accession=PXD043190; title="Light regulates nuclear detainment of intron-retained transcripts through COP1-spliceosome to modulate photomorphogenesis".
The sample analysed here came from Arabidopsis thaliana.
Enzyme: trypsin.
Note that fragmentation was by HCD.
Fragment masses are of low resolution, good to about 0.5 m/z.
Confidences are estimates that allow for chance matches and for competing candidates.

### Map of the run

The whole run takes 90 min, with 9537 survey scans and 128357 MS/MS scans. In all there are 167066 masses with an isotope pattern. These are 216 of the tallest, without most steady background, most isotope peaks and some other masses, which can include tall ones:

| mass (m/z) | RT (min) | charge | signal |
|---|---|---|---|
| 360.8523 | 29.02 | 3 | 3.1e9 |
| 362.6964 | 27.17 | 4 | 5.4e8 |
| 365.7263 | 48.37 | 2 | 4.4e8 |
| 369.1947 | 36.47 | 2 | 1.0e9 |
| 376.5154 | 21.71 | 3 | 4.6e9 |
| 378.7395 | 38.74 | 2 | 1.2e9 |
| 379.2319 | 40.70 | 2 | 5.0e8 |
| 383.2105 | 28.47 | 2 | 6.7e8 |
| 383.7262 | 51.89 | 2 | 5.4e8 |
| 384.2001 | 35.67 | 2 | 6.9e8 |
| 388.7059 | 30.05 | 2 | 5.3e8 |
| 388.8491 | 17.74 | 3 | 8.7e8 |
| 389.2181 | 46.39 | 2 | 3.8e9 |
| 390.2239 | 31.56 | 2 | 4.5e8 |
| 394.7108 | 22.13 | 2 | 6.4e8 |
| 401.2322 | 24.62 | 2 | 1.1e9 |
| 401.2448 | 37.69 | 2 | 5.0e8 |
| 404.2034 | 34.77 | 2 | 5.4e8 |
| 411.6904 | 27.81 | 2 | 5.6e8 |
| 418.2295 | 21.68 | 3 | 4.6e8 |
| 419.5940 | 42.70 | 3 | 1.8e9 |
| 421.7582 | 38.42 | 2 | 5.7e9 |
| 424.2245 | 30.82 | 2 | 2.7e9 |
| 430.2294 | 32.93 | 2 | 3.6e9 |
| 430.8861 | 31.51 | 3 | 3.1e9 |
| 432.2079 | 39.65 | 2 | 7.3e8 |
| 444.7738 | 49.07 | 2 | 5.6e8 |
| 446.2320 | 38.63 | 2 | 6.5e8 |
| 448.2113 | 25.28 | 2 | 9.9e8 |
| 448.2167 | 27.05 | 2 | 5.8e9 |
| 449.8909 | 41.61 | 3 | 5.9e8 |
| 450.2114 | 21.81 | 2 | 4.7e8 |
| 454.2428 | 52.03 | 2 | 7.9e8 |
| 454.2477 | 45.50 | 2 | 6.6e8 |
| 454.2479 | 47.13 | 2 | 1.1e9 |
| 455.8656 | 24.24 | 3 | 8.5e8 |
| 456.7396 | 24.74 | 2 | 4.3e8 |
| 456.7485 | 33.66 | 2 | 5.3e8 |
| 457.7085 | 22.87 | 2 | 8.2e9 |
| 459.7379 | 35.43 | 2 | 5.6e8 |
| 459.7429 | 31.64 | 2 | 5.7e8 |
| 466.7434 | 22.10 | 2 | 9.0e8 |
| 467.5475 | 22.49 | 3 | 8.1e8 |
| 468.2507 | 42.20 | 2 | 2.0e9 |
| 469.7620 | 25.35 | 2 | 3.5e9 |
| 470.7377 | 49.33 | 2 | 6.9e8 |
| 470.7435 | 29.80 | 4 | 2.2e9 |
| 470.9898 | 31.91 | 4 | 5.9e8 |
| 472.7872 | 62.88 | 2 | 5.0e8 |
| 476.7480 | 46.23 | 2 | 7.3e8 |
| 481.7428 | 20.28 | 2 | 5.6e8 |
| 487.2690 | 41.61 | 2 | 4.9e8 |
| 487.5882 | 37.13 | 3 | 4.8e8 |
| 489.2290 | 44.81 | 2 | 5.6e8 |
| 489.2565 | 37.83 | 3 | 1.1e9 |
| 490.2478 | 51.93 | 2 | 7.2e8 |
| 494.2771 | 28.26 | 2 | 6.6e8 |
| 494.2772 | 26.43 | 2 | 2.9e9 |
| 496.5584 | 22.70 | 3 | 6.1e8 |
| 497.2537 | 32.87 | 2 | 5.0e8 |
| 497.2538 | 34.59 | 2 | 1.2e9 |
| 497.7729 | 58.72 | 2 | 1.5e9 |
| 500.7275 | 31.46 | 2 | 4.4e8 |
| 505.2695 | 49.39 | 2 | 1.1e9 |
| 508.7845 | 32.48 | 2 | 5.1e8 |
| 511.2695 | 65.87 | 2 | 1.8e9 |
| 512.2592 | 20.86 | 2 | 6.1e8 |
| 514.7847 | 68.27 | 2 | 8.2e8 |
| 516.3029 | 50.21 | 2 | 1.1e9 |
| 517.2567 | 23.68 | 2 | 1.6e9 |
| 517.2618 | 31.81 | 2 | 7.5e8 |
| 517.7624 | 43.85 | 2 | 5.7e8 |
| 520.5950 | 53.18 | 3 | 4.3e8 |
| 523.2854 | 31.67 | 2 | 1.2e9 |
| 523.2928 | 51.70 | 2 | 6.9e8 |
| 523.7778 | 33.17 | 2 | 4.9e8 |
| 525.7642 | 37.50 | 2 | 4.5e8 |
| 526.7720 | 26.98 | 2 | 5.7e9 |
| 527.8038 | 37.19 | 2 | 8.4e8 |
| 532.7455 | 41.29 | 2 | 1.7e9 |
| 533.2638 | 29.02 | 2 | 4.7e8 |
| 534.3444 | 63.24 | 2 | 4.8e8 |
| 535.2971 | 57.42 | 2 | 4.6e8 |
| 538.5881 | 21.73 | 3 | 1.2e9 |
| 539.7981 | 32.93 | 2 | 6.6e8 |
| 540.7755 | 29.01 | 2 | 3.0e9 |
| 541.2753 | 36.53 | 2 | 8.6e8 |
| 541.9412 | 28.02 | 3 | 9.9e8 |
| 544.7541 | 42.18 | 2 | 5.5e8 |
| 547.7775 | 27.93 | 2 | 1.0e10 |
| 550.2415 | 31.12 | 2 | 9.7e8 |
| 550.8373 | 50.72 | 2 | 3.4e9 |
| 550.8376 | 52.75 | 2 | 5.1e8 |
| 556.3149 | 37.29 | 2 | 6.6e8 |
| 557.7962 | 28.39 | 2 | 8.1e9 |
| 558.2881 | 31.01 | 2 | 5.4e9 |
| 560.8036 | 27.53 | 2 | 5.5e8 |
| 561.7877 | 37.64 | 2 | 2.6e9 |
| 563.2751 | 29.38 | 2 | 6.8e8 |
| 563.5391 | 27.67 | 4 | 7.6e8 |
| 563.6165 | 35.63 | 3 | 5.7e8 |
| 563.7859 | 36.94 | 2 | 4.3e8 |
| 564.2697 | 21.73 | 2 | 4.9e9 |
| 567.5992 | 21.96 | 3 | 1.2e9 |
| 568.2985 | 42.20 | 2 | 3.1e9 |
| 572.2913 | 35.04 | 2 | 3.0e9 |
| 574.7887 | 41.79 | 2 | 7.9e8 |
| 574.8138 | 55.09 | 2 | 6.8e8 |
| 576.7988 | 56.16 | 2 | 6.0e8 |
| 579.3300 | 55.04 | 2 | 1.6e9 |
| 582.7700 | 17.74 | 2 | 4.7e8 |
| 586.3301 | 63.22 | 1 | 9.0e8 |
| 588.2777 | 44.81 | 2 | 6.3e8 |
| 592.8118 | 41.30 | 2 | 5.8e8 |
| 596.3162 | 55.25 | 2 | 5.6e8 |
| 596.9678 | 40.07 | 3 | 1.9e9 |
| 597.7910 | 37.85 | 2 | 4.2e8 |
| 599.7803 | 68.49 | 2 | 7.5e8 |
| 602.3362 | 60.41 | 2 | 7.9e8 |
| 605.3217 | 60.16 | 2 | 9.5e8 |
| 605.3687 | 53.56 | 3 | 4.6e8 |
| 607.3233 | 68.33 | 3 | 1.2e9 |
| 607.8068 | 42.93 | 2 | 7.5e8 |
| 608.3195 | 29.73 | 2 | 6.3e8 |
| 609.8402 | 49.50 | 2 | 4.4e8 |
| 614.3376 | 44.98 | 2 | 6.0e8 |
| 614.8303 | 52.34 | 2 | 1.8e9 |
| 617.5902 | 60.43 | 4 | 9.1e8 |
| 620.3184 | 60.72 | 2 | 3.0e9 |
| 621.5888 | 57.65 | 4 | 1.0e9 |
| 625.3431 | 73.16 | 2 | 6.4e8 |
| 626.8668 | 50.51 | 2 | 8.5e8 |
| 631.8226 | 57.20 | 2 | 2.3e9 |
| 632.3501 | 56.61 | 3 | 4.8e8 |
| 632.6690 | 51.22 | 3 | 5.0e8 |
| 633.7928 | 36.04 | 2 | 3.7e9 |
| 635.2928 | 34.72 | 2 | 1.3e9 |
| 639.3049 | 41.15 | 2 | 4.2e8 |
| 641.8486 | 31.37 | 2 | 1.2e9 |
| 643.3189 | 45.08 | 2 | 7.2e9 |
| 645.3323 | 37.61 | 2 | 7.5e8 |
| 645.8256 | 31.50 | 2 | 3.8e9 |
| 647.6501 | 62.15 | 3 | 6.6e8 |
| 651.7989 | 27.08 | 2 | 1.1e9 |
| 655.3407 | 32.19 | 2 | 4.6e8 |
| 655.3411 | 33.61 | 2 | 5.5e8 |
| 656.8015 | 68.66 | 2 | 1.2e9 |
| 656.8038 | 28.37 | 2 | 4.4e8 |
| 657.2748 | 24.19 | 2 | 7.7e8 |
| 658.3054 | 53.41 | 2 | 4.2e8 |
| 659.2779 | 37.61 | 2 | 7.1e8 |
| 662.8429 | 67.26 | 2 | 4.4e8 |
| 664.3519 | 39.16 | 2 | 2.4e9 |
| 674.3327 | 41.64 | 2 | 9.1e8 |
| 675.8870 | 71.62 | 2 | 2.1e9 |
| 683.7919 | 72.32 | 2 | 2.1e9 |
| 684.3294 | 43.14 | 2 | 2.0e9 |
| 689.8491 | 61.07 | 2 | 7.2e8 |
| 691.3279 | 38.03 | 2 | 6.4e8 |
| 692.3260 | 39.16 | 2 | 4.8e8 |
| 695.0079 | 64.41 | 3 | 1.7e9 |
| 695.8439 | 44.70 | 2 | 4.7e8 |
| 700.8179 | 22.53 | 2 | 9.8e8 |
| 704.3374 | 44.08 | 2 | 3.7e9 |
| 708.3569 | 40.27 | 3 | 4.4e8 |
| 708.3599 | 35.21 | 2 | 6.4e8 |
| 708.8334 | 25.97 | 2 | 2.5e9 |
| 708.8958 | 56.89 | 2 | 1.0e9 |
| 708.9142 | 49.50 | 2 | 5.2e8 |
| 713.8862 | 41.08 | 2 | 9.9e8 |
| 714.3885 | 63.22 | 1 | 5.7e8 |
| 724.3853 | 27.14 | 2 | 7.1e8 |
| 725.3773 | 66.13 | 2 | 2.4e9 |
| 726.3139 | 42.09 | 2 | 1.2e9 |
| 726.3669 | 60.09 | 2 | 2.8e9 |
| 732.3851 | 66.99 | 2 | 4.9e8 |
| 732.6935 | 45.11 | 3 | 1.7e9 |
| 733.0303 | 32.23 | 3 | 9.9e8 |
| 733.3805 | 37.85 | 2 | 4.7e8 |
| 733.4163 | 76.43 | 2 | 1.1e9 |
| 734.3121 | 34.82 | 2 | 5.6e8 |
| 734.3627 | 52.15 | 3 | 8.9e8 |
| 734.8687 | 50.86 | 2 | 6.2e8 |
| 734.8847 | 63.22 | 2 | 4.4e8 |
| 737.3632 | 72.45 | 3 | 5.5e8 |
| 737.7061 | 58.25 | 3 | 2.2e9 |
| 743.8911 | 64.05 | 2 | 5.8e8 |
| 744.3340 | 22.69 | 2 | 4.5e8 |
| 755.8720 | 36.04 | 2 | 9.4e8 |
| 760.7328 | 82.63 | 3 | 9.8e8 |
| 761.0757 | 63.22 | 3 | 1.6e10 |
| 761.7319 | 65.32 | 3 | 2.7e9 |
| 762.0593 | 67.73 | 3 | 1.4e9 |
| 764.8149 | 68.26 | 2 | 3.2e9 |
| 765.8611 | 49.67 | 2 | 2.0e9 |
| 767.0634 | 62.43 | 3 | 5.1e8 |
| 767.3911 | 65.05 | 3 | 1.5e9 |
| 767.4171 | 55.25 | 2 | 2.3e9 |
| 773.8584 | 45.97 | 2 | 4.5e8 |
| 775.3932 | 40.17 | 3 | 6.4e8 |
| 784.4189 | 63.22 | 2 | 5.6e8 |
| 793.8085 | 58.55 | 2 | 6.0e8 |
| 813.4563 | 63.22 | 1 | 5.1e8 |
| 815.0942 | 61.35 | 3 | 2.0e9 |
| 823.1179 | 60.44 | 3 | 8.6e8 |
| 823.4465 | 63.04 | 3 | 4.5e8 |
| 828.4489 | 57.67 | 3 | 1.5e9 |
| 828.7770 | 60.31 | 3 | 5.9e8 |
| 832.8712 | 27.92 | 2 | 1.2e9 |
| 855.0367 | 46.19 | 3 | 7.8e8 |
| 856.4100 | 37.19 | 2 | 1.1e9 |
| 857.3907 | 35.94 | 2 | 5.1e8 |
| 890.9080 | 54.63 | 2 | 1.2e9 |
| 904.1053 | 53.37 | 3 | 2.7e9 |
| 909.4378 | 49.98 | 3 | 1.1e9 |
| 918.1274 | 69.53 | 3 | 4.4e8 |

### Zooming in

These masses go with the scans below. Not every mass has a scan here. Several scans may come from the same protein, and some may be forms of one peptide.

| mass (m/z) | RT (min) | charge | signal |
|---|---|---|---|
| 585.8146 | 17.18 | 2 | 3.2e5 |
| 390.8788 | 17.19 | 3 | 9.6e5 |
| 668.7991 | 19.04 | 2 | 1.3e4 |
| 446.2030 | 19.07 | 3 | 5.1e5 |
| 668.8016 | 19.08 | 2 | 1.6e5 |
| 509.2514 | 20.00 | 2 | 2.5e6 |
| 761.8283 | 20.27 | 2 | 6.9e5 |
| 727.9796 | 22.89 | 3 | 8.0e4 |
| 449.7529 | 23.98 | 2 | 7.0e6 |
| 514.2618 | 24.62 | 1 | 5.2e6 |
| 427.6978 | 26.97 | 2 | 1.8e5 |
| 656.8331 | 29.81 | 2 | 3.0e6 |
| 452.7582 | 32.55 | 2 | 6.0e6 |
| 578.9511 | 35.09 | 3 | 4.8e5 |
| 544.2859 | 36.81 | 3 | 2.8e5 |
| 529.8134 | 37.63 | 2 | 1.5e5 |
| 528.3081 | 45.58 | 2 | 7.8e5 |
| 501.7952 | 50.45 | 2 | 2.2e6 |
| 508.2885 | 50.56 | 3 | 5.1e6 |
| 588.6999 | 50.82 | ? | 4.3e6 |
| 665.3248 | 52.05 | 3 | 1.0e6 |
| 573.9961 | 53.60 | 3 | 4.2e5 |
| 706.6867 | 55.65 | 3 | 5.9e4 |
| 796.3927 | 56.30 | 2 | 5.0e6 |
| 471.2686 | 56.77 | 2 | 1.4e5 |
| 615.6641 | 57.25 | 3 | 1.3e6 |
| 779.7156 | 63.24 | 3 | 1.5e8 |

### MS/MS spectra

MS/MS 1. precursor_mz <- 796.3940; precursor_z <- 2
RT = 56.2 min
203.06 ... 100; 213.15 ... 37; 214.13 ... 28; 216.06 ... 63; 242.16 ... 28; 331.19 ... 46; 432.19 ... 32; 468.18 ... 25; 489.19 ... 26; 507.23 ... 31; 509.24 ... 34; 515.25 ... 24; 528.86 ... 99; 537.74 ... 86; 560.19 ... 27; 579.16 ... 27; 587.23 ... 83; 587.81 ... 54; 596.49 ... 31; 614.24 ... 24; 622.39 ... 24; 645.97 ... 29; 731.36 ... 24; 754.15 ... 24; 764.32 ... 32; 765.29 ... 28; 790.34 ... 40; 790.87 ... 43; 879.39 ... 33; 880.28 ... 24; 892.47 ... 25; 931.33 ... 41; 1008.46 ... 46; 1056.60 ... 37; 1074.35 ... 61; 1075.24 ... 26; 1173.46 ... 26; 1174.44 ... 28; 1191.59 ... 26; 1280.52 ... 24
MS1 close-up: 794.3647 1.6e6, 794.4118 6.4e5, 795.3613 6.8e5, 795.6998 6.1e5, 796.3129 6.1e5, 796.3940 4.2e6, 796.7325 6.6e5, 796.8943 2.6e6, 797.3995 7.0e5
Top candidate: SQDSAAGDGTTTVVVIA - 0.90
Peaks accounted for: {"203.06": "y_2", "216.06": "b_2", "331.19": "b_3", "489.19": "b_5", "560.19": "b_6", "1074.35": "b_12-H2O", "1075.24": "b_12-H2O iso1", "1173.46": "b_13-H2O", "1174.44": "y_13 or b_13-NH3", "1191.59": "b_13"}

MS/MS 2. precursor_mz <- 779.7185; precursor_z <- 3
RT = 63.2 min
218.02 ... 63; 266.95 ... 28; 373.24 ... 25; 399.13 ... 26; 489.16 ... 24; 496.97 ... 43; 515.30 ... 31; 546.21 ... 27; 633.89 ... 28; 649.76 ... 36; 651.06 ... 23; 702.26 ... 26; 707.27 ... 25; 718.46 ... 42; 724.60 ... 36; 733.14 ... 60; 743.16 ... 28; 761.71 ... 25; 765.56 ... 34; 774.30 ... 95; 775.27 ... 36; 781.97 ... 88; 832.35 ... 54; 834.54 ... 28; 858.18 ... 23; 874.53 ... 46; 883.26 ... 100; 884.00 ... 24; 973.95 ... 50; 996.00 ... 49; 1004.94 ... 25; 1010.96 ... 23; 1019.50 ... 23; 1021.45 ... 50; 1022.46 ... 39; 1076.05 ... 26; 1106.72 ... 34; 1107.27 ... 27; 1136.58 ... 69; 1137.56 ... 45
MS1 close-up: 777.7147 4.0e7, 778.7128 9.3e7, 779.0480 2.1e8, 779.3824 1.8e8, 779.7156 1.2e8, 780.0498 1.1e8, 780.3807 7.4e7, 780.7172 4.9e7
Top candidate: KGDDVVESNEKDFVSDILEAK - 0.99
Peaks accounted for: {"218.02": "y_2", "399.13": "b_4-NH3", "515.30": "b_5", "707.27": "b_19 3+", "743.16": "b_7", "781.97": "b_14 2+", "874.53": "y_8", "883.26": "b_16 2+", "996.00": "b_18 2+", "1019.50": "y_18 2+", "1021.45": "y_9", "1022.46": "y_9 iso1", "1136.58": "y_10", "1137.56": "y_10 iso1"}

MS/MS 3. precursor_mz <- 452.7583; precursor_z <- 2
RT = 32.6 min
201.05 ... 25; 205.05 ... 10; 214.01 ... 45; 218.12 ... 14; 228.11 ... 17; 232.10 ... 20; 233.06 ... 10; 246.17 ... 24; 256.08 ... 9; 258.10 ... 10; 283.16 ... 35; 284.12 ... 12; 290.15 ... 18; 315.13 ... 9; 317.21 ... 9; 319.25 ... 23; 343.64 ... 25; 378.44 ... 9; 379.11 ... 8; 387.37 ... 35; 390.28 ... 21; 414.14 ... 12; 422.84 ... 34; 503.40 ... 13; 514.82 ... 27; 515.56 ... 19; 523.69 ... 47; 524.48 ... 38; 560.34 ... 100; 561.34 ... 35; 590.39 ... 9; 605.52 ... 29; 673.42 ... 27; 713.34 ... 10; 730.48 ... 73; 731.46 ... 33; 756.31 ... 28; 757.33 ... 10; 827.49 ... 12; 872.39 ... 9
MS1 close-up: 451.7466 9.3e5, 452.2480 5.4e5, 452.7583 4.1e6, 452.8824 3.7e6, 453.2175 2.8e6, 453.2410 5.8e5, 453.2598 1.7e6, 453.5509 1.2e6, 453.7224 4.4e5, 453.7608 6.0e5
Top candidate: SSGLGLATAK - 0.99
Peaks accounted for: {"214.01": "b_3-H2O", "218.12": "y_2", "232.10": "b_3", "317.21": "a_4", "319.25": "y_3", "390.28": "y_4", "503.40": "y_5", "560.34": "y_6", "561.34": "y_6 iso1", "673.42": "y_7", "730.48": "y_8", "731.46": "y_8 iso1"}

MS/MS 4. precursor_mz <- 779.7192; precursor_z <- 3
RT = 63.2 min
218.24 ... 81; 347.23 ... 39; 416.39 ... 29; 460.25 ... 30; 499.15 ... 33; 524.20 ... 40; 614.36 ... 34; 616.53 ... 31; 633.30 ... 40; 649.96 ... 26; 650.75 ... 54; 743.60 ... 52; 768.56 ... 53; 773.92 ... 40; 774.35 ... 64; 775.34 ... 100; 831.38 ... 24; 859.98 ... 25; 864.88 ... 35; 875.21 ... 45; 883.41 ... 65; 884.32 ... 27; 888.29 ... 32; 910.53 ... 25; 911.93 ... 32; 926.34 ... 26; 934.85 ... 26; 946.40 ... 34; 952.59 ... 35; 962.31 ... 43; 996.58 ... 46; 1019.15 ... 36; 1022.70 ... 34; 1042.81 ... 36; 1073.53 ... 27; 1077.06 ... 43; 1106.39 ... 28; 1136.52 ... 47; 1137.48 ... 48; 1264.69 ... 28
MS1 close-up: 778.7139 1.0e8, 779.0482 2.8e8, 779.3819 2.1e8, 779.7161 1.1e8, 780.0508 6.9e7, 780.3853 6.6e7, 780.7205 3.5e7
Same precursor as scan 2 and at about the same time. Recurring here: that scan's y_2, y_10 and y_18 2+.
Top candidate: KGDDVVESNEKDFVSDILEAK - 0.99
Peaks accounted for: {"218.24": "y_2", "347.23": "y_3", "460.25": "y_4", "614.36": "b_6", "633.30": "y_11 2+", "649.96": "b_12-H2O 2+", "773.92": "precursor-H2O 3+", "775.34": "y_7", "911.93": "y_16 2+", "926.34": "b_9-H2O", "1019.15": "y_18 2+", "1073.53": "b_10", "1136.52": "y_10", "1264.69": "y_11"}

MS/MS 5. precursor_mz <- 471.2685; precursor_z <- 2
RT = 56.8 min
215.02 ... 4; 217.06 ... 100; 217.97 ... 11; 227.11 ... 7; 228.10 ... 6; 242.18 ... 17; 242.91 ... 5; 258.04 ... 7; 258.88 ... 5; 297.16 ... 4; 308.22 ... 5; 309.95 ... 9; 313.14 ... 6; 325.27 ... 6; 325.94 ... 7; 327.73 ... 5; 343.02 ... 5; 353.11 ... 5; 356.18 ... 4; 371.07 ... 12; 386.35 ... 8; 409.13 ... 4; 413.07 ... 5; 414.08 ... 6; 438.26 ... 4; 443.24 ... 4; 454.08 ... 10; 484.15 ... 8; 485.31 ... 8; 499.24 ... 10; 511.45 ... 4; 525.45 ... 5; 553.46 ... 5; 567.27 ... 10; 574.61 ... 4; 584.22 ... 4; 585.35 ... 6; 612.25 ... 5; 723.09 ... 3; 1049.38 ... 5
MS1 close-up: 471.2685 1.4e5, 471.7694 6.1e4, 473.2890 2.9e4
Top candidate: LQAGEILPT - 0.98
Peaks accounted for: {"217.06": "y_2", "242.18": "b_2", "313.14": "b_3", "353.11": "b_4-NH3", "443.24": "y_4", "499.24": "b_5", "612.25": "b_6"}

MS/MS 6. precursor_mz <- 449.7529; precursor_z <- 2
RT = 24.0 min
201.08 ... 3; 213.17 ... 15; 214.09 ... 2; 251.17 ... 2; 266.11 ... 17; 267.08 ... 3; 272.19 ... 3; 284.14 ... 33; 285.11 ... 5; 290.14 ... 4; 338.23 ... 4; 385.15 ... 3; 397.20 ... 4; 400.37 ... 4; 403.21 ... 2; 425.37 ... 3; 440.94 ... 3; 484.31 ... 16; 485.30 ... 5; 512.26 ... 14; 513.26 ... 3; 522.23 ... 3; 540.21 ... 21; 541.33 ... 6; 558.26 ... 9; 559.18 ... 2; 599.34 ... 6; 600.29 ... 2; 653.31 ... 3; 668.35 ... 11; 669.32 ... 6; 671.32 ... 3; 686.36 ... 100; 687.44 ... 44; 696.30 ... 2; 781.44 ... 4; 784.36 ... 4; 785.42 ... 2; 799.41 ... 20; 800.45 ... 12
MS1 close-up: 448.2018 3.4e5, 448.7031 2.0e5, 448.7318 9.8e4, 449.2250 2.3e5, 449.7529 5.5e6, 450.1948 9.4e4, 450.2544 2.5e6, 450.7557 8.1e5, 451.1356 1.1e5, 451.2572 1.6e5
Top candidate: VISDSLHK - 0.99
Peaks accounted for: {"213.17": "b_2", "266.11": "y_2-H2O", "272.19": "a_3", "284.14": "y_2", "400.37": "y_7 2+", "484.31": "y_4", "485.30": "y_4 iso1", "599.34": "y_5", "600.29": "y_5 iso1", "668.35": "y_6-H2O", "686.36": "y_6", "687.44": "y_6 iso1", "781.44": "y_7-H2O", "799.41": "y_7", "800.45": "y_7 iso1"}

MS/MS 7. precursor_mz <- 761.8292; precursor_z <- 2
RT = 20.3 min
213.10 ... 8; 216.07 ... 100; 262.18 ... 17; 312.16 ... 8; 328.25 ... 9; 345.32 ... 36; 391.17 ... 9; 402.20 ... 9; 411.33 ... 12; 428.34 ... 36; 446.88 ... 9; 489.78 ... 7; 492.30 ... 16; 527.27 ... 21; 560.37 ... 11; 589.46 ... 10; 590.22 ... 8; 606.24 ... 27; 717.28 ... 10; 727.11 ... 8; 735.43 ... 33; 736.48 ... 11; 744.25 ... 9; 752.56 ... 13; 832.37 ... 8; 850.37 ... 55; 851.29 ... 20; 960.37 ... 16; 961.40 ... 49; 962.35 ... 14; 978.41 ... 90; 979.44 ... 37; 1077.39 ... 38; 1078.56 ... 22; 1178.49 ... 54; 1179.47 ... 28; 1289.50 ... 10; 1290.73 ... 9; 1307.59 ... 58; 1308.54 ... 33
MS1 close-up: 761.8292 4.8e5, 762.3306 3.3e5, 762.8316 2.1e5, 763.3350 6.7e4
Top candidate: SQETVQDENTEDK - 0.99
Peaks accounted for: {"216.07": "b_2", "262.18": "y_2", "328.25": "b_3-NH3", "345.32": "b_3", "391.17": "y_3", "428.34": "b_4-H2O", "489.78": "y_8 2+", "492.30": "y_4", "527.27": "b_5-H2O", "606.24": "y_5", "717.28": "y_6-H2O", "735.43": "y_6", "736.48": "y_6 iso1", "832.37": "y_7-H2O", "850.37": "y_7", "851.29": "y_7 iso1", "960.37": "y_8-H2O", "961.40": "y_8-NH3", "962.35": "y_8-NH3 iso1", "978.41": "y_8", "979.44": "y_8 iso1", "1077.39": "y_9", "1078.56": "y_9 iso1", "1178.49": "y_10", "1179.47": "y_10 iso1", "1289.50": "y_11-H2O", "1307.59": "y_11", "1308.54": "y_11 iso1"}

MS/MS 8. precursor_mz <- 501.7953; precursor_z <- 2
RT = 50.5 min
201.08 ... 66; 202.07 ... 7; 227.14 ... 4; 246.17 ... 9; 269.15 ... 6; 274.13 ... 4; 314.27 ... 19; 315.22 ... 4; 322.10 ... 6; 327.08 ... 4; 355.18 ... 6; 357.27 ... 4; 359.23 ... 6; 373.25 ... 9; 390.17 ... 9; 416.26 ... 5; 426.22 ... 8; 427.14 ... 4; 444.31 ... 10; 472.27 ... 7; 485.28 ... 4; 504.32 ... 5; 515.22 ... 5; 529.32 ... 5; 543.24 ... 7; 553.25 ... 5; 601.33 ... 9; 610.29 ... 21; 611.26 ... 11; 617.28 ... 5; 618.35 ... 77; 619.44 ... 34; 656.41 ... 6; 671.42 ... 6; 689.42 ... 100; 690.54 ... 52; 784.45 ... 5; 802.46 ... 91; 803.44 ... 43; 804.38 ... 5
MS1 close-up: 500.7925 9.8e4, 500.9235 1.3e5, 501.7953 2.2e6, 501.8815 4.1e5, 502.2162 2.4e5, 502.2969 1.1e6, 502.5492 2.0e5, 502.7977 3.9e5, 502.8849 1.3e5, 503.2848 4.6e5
Top candidate: VTLASSVPTK - 0.99
Peaks accounted for: {"201.08": "b_2", "314.27": "b_3", "357.27": "a_4", "426.22": "y_4-H2O", "444.31": "y_4", "472.27": "b_5", "601.33": "y_6-NH3", "618.35": "y_6", "619.44": "y_6 iso1", "671.42": "y_7-H2O", "689.42": "y_7", "690.54": "y_7 iso1", "784.45": "y_8-H2O", "802.46": "y_8", "803.44": "y_8 iso1"}

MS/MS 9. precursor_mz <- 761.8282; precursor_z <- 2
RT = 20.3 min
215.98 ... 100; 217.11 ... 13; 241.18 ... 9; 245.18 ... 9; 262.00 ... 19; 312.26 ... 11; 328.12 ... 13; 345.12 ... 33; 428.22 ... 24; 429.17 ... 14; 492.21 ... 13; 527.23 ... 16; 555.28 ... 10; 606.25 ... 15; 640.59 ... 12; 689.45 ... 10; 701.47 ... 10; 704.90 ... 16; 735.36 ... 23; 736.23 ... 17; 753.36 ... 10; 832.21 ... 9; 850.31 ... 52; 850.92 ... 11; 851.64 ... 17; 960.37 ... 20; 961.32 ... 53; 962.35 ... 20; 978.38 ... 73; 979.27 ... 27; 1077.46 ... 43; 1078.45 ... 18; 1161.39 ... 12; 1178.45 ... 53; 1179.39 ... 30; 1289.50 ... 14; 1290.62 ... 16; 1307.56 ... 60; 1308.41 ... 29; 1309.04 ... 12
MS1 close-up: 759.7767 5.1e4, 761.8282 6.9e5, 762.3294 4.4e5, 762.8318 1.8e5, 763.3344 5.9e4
Same precursor as scan 7 and at about the same time. Shared peaks include scan 7's y_4, y_5, y_6, y_7, y_8, y_9, y_10 and y_11.
Top candidate: SQETVQDENTEDK - 0.99
Peaks accounted for: {"215.98": "b_2", "245.18": "y_2-NH3", "262.00": "y_2", "328.12": "b_3-NH3", "345.12": "b_3", "428.22": "b_4-H2O", "492.21": "y_4", "527.23": "b_5-H2O", "606.25": "y_5", "735.36": "y_6", "850.31": "y_7", "960.37": "y_8-H2O", "961.32": "y_8-NH3", "962.35": "y_8-NH3 iso1", "978.38": "y_8", "979.27": "y_8 iso1", "1077.46": "y_9", "1078.45": "y_9 iso1", "1161.39": "y_10-NH3", "1178.45": "y_10", "1179.39": "y_10 iso1", "1289.50": "y_11-H2O", "1307.56": "y_11", "1308.41": "y_11 iso1"}

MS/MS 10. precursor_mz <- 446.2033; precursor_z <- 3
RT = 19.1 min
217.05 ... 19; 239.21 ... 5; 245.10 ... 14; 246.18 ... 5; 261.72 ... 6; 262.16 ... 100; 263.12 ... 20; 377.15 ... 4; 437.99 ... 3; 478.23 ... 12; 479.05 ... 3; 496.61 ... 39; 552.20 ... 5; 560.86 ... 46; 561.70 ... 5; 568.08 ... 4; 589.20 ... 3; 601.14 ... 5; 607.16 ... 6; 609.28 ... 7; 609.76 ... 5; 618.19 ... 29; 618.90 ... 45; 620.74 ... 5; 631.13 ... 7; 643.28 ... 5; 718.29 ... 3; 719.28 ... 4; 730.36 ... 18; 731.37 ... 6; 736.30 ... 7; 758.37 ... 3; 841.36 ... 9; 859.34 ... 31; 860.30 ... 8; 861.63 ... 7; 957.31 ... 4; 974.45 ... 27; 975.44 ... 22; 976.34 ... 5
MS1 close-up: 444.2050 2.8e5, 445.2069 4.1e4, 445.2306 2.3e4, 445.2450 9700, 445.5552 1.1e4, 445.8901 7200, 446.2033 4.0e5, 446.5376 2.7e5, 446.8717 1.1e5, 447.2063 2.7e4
Top candidate: TDEVREETDSR - 0.99
Peaks accounted for: {"217.05": "b_2", "245.10": "y_2-NH3", "262.16": "y_2", "377.15": "y_3", "478.23": "y_4", "479.05": "y_4 iso1", "496.61": "y_8 2+", "560.86": "y_9 2+", "589.20": "y_5-H2O", "601.14": "b_5", "607.16": "y_5", "609.28": "y_10-H2O 2+", "618.19": "y_10 2+", "718.29": "y_6-H2O", "719.28": "y_6-NH3", "730.36": "b_6", "731.37": "b_6 iso1", "736.30": "y_6", "841.36": "b_7-H2O", "859.34": "b_7", "860.30": "b_7 iso1", "974.45": "y_8-NH3"}

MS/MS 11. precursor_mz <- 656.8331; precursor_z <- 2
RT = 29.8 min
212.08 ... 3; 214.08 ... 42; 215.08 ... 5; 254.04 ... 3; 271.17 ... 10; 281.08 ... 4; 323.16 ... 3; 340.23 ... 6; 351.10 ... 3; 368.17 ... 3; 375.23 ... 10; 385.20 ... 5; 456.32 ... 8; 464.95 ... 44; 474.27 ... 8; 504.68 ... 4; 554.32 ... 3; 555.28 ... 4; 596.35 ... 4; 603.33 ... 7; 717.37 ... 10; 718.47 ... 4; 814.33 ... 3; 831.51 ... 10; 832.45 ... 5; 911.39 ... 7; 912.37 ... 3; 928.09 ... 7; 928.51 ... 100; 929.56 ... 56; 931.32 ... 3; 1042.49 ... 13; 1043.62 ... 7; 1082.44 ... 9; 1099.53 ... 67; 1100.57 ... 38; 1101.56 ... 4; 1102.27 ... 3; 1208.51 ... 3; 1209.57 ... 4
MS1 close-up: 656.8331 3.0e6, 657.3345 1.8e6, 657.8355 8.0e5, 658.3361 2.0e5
Top candidate: NVGNPNNEVTVR - 0.99
Peaks accounted for: {"214.08": "b_2", "254.04": "b_3-NH3", "271.17": "b_3", "368.17": "b_4-NH3", "375.23": "y_3", "385.20": "b_4", "456.32": "y_4-H2O", "464.95": "y_8 2+", "474.27": "y_4", "596.35": "b_6", "603.33": "y_5", "717.37": "y_6", "718.47": "y_6 iso1", "814.33": "y_7-NH3", "831.51": "y_7", "832.45": "y_7 iso1", "911.39": "y_8-NH3", "912.37": "y_8-NH3 iso1", "928.51": "y_8", "929.56": "y_8 iso1", "1042.49": "y_9", "1043.62": "y_9 iso1", "1082.44": "y_10-NH3", "1099.53": "y_10", "1100.57": "y_10 iso1"}

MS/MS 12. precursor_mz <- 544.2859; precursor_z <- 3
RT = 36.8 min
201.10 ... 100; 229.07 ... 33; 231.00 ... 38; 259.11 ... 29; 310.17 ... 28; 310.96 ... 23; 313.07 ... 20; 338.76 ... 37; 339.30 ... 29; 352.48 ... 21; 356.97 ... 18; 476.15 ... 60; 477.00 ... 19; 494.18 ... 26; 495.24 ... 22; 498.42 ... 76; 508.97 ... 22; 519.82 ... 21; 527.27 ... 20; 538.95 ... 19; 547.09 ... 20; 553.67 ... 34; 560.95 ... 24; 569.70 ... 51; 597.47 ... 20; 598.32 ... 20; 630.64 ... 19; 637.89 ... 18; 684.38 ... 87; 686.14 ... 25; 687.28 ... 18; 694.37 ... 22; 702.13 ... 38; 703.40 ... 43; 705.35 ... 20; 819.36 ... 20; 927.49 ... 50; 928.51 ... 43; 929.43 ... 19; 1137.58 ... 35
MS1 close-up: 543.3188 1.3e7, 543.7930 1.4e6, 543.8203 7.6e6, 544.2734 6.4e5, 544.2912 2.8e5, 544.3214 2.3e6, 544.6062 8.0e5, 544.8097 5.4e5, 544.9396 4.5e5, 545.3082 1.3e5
Top candidate: DLKHPLDQSVSTYK - 0.99
Peaks accounted for: {"201.10": "a_2", "229.07": "b_2", "310.17": "y_2", "494.18": "b_4", "498.42": "y_4", "508.97": "b_9-H2O 2+", "569.70": "y_10 2+", "597.47": "y_5", "637.89": "y_11 2+", "684.38": "y_6", "702.13": "y_12 2+", "819.36": "b_7", "927.49": "y_8", "1137.58": "y_10"}

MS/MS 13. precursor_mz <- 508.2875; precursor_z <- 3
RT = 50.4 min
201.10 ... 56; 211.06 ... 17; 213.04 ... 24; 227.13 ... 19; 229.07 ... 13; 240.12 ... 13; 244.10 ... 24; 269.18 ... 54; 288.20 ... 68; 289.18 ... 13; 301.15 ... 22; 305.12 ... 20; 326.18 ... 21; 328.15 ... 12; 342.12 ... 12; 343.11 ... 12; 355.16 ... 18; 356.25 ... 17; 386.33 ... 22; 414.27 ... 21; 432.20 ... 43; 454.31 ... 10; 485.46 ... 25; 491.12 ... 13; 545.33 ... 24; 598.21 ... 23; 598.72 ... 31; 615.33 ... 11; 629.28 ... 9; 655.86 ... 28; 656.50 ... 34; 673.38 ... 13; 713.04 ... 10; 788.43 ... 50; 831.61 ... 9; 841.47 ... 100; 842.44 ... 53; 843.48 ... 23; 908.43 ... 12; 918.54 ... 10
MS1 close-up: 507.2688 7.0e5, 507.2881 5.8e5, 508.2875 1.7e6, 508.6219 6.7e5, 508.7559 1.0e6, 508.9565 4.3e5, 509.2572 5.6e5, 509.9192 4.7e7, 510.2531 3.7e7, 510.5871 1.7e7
Top candidate: VIDPEKPEIVDLR - 0.99
Peaks accounted for: {"213.04": "b_2", "288.20": "y_2", "328.15": "b_3", "342.12": "b_6 2+", "485.46": "y_8 2+", "598.72": "y_10 2+", "615.33": "y_5", "655.86": "y_11 2+", "841.47": "y_7", "842.44": "y_7 iso1", "908.43": "b_8"}

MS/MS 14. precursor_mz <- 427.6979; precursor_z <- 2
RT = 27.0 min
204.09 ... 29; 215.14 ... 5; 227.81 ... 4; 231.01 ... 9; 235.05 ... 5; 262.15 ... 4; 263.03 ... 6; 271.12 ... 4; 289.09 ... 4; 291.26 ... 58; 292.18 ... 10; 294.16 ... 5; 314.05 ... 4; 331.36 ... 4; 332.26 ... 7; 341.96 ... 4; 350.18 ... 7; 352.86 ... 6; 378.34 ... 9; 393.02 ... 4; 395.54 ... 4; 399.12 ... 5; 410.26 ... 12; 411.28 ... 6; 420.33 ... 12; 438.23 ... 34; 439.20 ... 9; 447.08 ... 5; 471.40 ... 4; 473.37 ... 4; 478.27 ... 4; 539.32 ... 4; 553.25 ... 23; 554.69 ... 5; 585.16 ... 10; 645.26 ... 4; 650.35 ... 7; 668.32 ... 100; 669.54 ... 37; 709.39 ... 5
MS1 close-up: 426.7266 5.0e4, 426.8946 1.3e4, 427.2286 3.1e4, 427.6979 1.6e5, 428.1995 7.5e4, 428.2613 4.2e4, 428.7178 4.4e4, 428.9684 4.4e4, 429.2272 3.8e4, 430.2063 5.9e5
Top candidate: SVDDFSGK - 0.99
Peaks accounted for: {"204.09": "y_2", "291.26": "y_3", "399.12": "b_4-H2O", "438.23": "y_4", "439.20": "y_4 iso1", "553.25": "y_5", "650.35": "y_6-H2O", "668.32": "y_6"}

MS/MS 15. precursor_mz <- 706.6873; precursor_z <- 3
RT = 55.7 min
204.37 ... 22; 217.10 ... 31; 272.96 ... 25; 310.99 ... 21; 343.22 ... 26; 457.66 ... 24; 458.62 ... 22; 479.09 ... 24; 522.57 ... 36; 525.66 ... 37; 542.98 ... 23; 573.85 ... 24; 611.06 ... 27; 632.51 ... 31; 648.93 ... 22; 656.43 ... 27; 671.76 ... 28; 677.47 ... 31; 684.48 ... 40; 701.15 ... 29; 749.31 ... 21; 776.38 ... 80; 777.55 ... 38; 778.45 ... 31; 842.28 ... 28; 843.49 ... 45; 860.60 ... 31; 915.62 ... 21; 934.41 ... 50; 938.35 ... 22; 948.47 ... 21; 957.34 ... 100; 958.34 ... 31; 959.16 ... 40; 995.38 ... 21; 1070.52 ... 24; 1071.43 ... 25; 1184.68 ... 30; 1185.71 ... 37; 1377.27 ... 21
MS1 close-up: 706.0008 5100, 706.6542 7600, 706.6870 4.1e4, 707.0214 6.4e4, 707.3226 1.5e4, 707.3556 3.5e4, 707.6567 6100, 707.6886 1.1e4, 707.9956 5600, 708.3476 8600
Top candidate: LREGSIGEDLNSAVMENVGK - 0.99
Peaks accounted for: {"204.37": "y_2", "479.09": "b_9 2+", "656.43": "b_6", "671.76": "b_13 2+", "677.47": "y_6", "776.38": "y_7", "777.55": "y_7 iso1", "842.28": "b_8", "860.60": "y_17 2+", "934.41": "y_9", "957.34": "b_9", "958.34": "b_9 iso1", "1070.52": "b_10", "1184.68": "b_11"}

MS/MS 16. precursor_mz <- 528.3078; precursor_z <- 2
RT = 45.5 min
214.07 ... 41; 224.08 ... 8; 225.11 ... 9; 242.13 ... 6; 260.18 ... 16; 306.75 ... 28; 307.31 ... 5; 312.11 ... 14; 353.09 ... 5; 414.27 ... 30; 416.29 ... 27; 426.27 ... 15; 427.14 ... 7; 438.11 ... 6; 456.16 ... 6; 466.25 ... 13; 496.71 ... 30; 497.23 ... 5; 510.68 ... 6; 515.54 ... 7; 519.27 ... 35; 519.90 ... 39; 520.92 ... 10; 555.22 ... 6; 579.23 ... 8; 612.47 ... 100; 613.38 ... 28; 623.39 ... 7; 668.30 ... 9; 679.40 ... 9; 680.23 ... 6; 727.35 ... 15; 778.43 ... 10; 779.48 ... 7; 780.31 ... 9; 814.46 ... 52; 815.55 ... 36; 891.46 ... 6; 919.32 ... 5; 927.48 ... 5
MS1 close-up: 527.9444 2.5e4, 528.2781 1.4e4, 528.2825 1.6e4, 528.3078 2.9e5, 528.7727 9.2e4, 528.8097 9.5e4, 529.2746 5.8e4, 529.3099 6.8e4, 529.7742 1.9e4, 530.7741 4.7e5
Top candidate: QISDPVGVIK - 0.99
Peaks accounted for: {"214.07": "a_2", "224.08": "b_2-H2O", "225.11": "b_2-NH3", "242.13": "b_2", "260.18": "y_2", "306.75": "y_6 2+", "312.11": "b_3-NH3", "416.29": "y_4", "426.27": "b_4-H2O", "519.27": "precursor-H2O 2+", "612.47": "y_6", "613.38": "y_6 iso1", "623.39": "b_6-NH3", "679.40": "b_7-H2O", "727.35": "y_7", "778.43": "b_8-H2O", "814.46": "y_8", "891.46": "b_9-H2O", "927.48": "y_9"}

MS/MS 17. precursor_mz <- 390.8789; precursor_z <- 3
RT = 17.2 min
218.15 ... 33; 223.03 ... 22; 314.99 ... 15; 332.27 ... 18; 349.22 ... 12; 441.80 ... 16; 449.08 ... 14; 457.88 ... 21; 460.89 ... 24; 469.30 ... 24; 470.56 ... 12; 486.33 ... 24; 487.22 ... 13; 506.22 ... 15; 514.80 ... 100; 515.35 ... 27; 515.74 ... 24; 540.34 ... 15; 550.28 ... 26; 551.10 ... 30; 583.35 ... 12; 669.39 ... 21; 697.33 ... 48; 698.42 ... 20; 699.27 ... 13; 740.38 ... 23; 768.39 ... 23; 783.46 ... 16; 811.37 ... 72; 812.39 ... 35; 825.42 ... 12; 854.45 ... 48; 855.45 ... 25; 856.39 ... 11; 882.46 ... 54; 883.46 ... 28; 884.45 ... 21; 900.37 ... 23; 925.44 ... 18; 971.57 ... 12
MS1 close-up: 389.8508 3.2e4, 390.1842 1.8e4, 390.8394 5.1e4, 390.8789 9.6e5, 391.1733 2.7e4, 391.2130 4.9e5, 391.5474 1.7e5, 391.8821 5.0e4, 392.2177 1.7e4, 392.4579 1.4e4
Top candidate: AAGGPTRVENAK - 0.99
Peaks accounted for: {"218.15": "y_2", "332.27": "y_3", "457.88": "y_8 2+", "486.33": "y_9 2+", "514.80": "y_10 2+", "550.28": "y_11 2+", "971.57": "y_9"}

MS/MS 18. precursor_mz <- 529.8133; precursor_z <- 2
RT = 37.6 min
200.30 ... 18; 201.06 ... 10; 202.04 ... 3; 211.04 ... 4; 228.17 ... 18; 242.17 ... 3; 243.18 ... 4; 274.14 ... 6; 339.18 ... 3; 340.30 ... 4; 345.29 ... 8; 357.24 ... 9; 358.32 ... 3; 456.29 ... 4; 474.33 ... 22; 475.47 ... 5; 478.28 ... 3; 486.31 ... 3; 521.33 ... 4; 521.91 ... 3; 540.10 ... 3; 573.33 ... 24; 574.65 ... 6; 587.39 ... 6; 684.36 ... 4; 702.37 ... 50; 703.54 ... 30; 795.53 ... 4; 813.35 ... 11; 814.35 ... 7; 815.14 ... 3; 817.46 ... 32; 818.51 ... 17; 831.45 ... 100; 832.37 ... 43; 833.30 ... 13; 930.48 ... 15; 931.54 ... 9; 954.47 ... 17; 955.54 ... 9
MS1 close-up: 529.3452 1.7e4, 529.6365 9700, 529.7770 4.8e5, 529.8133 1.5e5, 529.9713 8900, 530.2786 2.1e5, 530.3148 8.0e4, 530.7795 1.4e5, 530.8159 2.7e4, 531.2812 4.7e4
Top candidate: KIDDIVTVR - 0.99
Peaks accounted for: {"242.17": "b_2", "274.14": "y_2", "339.18": "b_3-H2O", "340.30": "b_3-NH3", "357.24": "b_3", "456.29": "y_4-H2O", "474.33": "y_4", "475.47": "y_4 iso1", "587.39": "y_5", "702.37": "y_6", "817.46": "y_7", "818.51": "y_7 iso1", "930.48": "y_8", "931.54": "y_8 iso1"}

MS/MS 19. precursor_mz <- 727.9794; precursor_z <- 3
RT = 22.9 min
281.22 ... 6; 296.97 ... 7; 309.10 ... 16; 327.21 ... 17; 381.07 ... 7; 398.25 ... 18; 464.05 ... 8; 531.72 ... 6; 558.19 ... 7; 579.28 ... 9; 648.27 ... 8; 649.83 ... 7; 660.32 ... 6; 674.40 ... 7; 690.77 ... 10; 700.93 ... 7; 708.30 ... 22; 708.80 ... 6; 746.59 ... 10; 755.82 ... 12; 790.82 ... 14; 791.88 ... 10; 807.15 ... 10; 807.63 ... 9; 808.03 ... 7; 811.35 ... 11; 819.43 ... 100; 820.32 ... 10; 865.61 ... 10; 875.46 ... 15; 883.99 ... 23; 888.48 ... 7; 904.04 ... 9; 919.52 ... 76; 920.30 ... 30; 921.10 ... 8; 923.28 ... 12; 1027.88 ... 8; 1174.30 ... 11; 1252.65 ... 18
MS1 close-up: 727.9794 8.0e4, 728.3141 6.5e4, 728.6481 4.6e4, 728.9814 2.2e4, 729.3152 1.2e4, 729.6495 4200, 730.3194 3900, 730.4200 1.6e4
Top candidate: ESQAEGAEKSDDQVEDESTK - 0.99
Peaks accounted for: {"327.21": "b_3-H2O", "398.25": "b_4-H2O", "464.05": "y_4", "579.28": "y_5", "690.77": "y_12 2+", "708.30": "y_6", "755.82": "y_13 2+", "790.82": "y_14 2+", "807.15": "y_7", "819.43": "y_15 2+", "883.99": "y_16 2+", "919.52": "y_17 2+", "1252.65": "y_11"}

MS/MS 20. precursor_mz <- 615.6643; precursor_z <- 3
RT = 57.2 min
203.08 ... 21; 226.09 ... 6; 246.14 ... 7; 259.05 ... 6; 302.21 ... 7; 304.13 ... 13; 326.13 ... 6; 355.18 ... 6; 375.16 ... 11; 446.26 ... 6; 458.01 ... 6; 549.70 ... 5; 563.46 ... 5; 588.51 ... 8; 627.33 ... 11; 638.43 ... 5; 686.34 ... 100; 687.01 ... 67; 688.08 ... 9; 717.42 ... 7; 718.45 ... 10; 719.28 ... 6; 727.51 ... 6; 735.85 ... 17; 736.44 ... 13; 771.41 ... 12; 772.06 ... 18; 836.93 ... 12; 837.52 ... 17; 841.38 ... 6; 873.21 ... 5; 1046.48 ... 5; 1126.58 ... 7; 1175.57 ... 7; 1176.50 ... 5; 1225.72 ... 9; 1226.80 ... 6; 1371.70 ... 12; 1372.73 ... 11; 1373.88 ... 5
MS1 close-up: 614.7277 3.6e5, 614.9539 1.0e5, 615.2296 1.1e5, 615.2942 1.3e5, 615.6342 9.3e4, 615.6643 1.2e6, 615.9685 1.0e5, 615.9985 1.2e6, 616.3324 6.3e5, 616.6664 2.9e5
Top candidate: TAMAVPVELTDRDSLVK - 0.99
Peaks accounted for: {"246.14": "y_2", "304.13": "b_3", "375.16": "b_4", "446.26": "y_4", "588.51": "y_10 2+", "686.34": "y_12 2+", "717.42": "y_6", "735.85": "y_13 2+", "771.41": "y_14 2+", "836.93": "y_15 2+", "1046.48": "y_9", "1175.57": "y_10", "1176.50": "y_10 iso1", "1371.70": "y_12", "1372.73": "y_12 iso1"}

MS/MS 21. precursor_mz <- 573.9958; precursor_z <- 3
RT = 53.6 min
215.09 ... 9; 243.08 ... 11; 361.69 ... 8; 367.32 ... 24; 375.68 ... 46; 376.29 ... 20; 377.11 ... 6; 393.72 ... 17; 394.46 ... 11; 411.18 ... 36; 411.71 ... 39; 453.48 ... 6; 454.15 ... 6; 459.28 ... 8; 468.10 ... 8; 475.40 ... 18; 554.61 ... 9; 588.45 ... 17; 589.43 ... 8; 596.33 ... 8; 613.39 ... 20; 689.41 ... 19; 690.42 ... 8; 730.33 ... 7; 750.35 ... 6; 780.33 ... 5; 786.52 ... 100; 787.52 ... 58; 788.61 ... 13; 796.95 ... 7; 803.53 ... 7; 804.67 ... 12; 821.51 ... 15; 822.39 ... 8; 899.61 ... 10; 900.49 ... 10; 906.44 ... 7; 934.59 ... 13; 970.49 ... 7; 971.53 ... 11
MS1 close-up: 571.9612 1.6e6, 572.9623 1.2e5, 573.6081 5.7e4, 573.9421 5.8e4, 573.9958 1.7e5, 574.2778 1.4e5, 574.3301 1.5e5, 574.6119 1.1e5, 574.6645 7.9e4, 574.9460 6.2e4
Top candidate: KEELLHALPTLVNSR - 0.99
Peaks accounted for: {"375.68": "b_6 2+", "376.29": "y_3", "377.11": "y_3 iso1", "393.72": "y_7 2+", "411.71": "b_7 2+", "468.10": "b_8 2+", "475.40": "y_4", "554.61": "y_10 2+", "588.45": "y_5", "589.43": "y_5 iso1", "596.33": "b_5-NH3", "613.39": "b_5", "689.41": "y_6", "690.42": "y_6 iso1", "730.33": "b_13 2+", "750.35": "b_6", "786.52": "y_7", "787.52": "y_7 iso1", "803.53": "b_7-H2O", "821.51": "b_7", "822.39": "b_7 iso1", "899.61": "y_8", "934.59": "b_8", "970.49": "y_9"}

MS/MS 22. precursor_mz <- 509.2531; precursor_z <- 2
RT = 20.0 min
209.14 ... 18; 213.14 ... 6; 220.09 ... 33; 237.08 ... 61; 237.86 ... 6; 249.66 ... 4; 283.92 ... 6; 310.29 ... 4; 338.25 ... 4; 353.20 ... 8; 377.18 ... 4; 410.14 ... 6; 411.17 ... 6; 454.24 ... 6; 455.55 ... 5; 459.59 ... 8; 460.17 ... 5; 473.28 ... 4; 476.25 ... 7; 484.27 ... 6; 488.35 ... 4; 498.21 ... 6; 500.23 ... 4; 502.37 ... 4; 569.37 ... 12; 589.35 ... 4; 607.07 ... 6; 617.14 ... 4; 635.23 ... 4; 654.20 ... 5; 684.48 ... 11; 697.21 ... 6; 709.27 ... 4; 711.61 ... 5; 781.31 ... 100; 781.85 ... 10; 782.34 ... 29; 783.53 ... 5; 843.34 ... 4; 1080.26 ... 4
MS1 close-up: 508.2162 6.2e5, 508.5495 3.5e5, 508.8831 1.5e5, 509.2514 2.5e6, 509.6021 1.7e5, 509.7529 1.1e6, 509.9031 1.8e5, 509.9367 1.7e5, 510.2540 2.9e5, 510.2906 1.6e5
Top candidate: VHPDASTYK - 0.99
Peaks accounted for: {"209.14": "a_2", "237.08": "b_2", "249.66": "y_4 2+", "310.29": "y_2", "411.17": "y_3", "459.59": "y_8 2+", "498.21": "y_4", "500.23": "precursor-H2O 2+", "502.37": "b_5-H2O", "569.37": "y_5", "589.35": "b_6-H2O", "607.07": "b_6", "684.48": "y_6", "781.31": "y_7", "843.34": "a_8"}

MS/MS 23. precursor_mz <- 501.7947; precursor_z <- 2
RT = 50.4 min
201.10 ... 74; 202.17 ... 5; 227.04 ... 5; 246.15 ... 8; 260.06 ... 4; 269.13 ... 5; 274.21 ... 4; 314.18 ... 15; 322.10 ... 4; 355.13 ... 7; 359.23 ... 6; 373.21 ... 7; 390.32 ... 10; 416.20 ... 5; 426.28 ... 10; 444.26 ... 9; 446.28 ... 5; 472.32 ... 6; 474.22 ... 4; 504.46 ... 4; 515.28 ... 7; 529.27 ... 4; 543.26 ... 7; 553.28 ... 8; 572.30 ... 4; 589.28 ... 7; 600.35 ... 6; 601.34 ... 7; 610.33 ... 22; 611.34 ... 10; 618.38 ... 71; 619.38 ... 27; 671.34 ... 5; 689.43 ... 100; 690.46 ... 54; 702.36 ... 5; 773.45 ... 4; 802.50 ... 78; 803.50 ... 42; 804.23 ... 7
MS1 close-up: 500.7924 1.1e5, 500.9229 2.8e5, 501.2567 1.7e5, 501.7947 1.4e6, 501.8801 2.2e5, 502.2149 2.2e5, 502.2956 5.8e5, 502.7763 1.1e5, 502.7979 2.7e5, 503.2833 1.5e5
Same precursor as scan 8 and at about the same time. Shared peaks include that scan's b_2, b_3, b_5, y_4, y_6, y_7 and y_8.
Top candidate: VTLASSVPTK - 0.99
Peaks accounted for: {"201.10": "b_2", "314.18": "b_3", "426.28": "y_4-H2O", "444.26": "y_4", "472.32": "b_5", "600.35": "y_6-H2O", "601.34": "y_6-NH3", "618.38": "y_6", "619.38": "y_6 iso1", "671.34": "y_7-H2O", "689.43": "y_7", "690.46": "y_7 iso1", "802.50": "y_8", "803.50": "y_8 iso1"}

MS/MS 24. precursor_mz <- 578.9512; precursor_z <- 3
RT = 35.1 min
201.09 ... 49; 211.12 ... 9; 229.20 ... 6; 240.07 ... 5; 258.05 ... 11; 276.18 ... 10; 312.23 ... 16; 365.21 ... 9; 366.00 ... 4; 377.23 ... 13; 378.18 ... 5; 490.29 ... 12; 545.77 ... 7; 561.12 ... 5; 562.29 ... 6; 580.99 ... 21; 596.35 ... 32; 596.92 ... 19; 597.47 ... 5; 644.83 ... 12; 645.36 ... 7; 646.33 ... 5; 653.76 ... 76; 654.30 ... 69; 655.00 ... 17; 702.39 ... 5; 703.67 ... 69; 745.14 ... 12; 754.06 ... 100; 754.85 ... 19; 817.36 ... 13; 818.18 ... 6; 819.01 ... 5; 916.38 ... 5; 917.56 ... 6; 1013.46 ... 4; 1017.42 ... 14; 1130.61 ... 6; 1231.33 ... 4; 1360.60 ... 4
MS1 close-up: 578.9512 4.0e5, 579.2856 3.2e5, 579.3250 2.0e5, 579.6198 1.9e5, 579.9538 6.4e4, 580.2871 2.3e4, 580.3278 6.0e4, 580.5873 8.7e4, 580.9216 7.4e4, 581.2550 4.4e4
Top candidate: EVTVDTEREADITEK - 0.99
Peaks accounted for: {"201.09": "a_2", "211.12": "b_2-H2O", "229.20": "b_2", "276.18": "y_2", "312.23": "b_3-H2O", "377.23": "y_3", "490.29": "y_4", "545.77": "y_9 2+", "596.35": "y_10 2+", "644.83": "y_11-H2O 2+", "645.36": "b_6", "653.76": "y_11 2+", "703.67": "y_12 2+", "745.14": "y_13-H2O 2+", "754.06": "y_13 2+", "1130.61": "b_10"}

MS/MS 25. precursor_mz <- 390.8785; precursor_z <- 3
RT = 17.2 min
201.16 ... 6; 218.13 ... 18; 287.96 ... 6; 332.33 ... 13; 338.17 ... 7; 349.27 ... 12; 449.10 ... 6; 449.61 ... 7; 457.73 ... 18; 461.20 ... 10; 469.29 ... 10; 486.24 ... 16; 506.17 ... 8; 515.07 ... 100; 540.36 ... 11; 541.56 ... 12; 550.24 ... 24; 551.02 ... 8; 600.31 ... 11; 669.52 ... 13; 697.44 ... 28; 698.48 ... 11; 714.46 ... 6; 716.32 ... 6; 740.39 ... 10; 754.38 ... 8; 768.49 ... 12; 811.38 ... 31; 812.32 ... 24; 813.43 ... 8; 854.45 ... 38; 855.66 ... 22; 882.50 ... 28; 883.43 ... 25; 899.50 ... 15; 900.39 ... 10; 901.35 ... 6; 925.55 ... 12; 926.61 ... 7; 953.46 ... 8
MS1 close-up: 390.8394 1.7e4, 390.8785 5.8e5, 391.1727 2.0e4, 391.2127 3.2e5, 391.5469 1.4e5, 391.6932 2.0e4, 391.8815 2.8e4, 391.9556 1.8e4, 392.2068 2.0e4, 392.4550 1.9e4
The same precursor as scan 17 and at about the same time. The peaks in common include that scan's y_2, y_3, y_8 2+, y_9 2+, y_10 2+ and y_11 2+.
Top candidate: AAGGPTRVENAK - 0.99
Peaks accounted for: {"201.16": "y_2-NH3", "218.13": "y_2", "332.33": "y_3", "457.73": "y_8 2+", "461.20": "y_4", "486.24": "y_9 2+", "515.07": "y_10 2+", "550.24": "y_11 2+", "716.32": "y_6", "953.46": "b_10"}

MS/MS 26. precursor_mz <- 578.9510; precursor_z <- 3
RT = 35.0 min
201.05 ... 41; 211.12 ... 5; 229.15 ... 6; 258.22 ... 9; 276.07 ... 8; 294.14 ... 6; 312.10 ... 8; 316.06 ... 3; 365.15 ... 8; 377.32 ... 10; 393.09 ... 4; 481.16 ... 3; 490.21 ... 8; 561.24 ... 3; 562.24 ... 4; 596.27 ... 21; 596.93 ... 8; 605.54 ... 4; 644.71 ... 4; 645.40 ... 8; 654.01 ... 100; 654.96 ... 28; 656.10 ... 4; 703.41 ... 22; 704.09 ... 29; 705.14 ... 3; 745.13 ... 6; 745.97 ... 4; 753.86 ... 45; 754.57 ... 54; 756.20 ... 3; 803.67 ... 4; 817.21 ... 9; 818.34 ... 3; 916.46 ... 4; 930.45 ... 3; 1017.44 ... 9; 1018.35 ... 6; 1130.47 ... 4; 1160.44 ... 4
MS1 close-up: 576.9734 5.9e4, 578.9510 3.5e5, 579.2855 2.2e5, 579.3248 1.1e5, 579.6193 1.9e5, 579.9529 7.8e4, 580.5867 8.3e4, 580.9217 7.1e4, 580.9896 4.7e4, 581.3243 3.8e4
The same precursor as scan 24 and at about the same time. The peaks in common include scan 24's b_10, y_2, y_3, y_4, y_10 2+, y_11 2+, y_12 2+ and y_13 2+.
Top candidate: EVTVDTEREADITEK - 0.99
Peaks accounted for: {"201.05": "a_2", "211.12": "b_2-H2O", "229.15": "b_2", "258.22": "y_2-H2O", "276.07": "y_2", "312.10": "b_3-H2O", "377.32": "y_3", "481.16": "y_8 2+", "490.21": "y_4", "596.27": "y_10 2+", "645.40": "b_6", "654.01": "y_11 2+", "703.41": "y_12 2+", "753.86": "y_13 2+", "803.67": "y_14 2+", "930.45": "b_8", "1130.47": "b_10"}

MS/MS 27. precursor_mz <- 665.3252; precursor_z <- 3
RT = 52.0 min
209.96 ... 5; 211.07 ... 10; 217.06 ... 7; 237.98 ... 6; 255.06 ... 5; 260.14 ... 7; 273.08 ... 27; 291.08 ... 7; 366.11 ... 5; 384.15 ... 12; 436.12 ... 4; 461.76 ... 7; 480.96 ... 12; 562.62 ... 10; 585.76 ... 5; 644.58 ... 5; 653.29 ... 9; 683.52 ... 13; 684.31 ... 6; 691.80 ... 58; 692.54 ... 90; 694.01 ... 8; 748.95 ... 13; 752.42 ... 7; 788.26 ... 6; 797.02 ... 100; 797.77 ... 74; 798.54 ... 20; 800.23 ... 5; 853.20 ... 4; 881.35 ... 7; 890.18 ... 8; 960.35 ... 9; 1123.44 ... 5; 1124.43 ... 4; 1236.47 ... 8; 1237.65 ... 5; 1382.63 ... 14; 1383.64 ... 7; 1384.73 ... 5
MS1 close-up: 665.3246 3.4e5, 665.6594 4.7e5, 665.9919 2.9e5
Top candidate: ESGQPLPFDRDGASNYLK - 0.85
Peaks accounted for: {"217.06": "b_2", "260.14": "y_2", "384.15": "b_4-H2O", "461.76": "y_12 3+", "691.80": "y_12 2+", "752.42": "y_7", "797.02": "y_14 2+", "1382.63": "y_12", "1383.64": "y_12 iso1"}

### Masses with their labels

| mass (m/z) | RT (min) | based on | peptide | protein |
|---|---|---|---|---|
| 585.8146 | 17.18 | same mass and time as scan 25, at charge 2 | AAGGPTRVENAK | CCT4 |
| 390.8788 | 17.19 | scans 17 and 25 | AAGGPTRVENAK | CCT4 |
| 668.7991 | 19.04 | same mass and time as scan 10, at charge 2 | TDEVREETDSR | Similarity to heat shock protein (Q9FND5) |
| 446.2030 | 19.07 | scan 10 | TDEVREETDSR | Similarity to heat shock protein (Q9FND5) |
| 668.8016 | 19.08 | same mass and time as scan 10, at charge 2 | TDEVREETDSR | Similarity to heat shock protein (Q9FND5) |
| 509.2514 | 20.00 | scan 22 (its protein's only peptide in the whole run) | VHPDASTYK | EMB2453 (rests on one peptide) |
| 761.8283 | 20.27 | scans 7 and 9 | SQETVQDENTEDK | Similarity to heat shock protein (Q9FND5) |
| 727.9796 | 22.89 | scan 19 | ESQAEGAEKSDDQVEDESTK | Similarity to heat shock protein (Q9FND5) |
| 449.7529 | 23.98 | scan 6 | VISDSLHK | CCT4 |
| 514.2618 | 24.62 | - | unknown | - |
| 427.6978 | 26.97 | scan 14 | SVDDFSGK | hypothetical protein (A0A7G2F6T4) |
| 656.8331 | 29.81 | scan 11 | NVGNPNNEVTVR | AXS1 (or a close relative) |
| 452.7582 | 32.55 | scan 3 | SSGLGLATAK | PORB (or a close relative) |
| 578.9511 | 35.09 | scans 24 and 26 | EVTVDTEREADITEK | Similarity to heat shock protein (Q9FND5) |
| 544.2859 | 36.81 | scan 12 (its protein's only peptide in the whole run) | DLKHPLDQSVSTYK | T4I9.10 (rests on one peptide) |
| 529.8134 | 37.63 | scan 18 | KIDDIVTVR | CCT4 |
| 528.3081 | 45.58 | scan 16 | QISDPVGVIK | Similarity to heat shock protein (Q9FND5) |
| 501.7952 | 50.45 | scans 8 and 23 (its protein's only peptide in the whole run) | VTLASSVPTK | Atos-like conserved domain-containing protein (A0A654G6W8) (rests on one peptide) |
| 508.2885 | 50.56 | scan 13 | VIDPEKPEIVDLR | CCT4 |
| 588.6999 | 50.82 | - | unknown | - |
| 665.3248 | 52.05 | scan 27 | ESGQPLPFDRDGASNYLK | At2g37500 |
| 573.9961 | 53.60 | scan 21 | KEELLHALPTLVNSR | At2g37500 |
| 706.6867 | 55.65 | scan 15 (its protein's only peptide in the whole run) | LREGSIGEDLNSAVMENVGK | At1g75140 (rests on one peptide) |
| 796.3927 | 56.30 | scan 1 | SQDSAAGDGTTTVVVIA | CCT4 |
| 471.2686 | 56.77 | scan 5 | LQAGEILPT | Similarity to heat shock protein (Q9FND5) |
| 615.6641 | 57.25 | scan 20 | TAMAVPVELTDRDSLVK | CCT4 |
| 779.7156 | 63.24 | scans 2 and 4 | KGDDVVESNEKDFVSDILEAK | Similarity to heat shock protein (Q9FND5) |

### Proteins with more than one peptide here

- Scans 1, 6, 13, 17, 18, 20 and 25: 6 peptides of T-complex protein 1 subunit delta (CCT4, Q9LV21). These scans cover residues 93-109, 128-135, 145-161, 190-202, 232-243 and 528-536 of its 536 residues.
- Scans 2, 4, 5, 7, 9, 10, 16, 19, 24 and 26: 7 peptides of Similarity to heat shock protein (Q9FND5). These scans cover residues 204-214, 740-752, 1275-1289, 1904-1912, 2164-2183, 2251-2271 and 2463-2472 of its 2910 residues.
- Scans 21 and 27: 2 peptides of Arginine biosynthesis bifunctional protein ArgJ, chloroplastic (At2g37500, Q9ZUR7). These scans cover residues 182-196 and 409-426 of its 468 residues.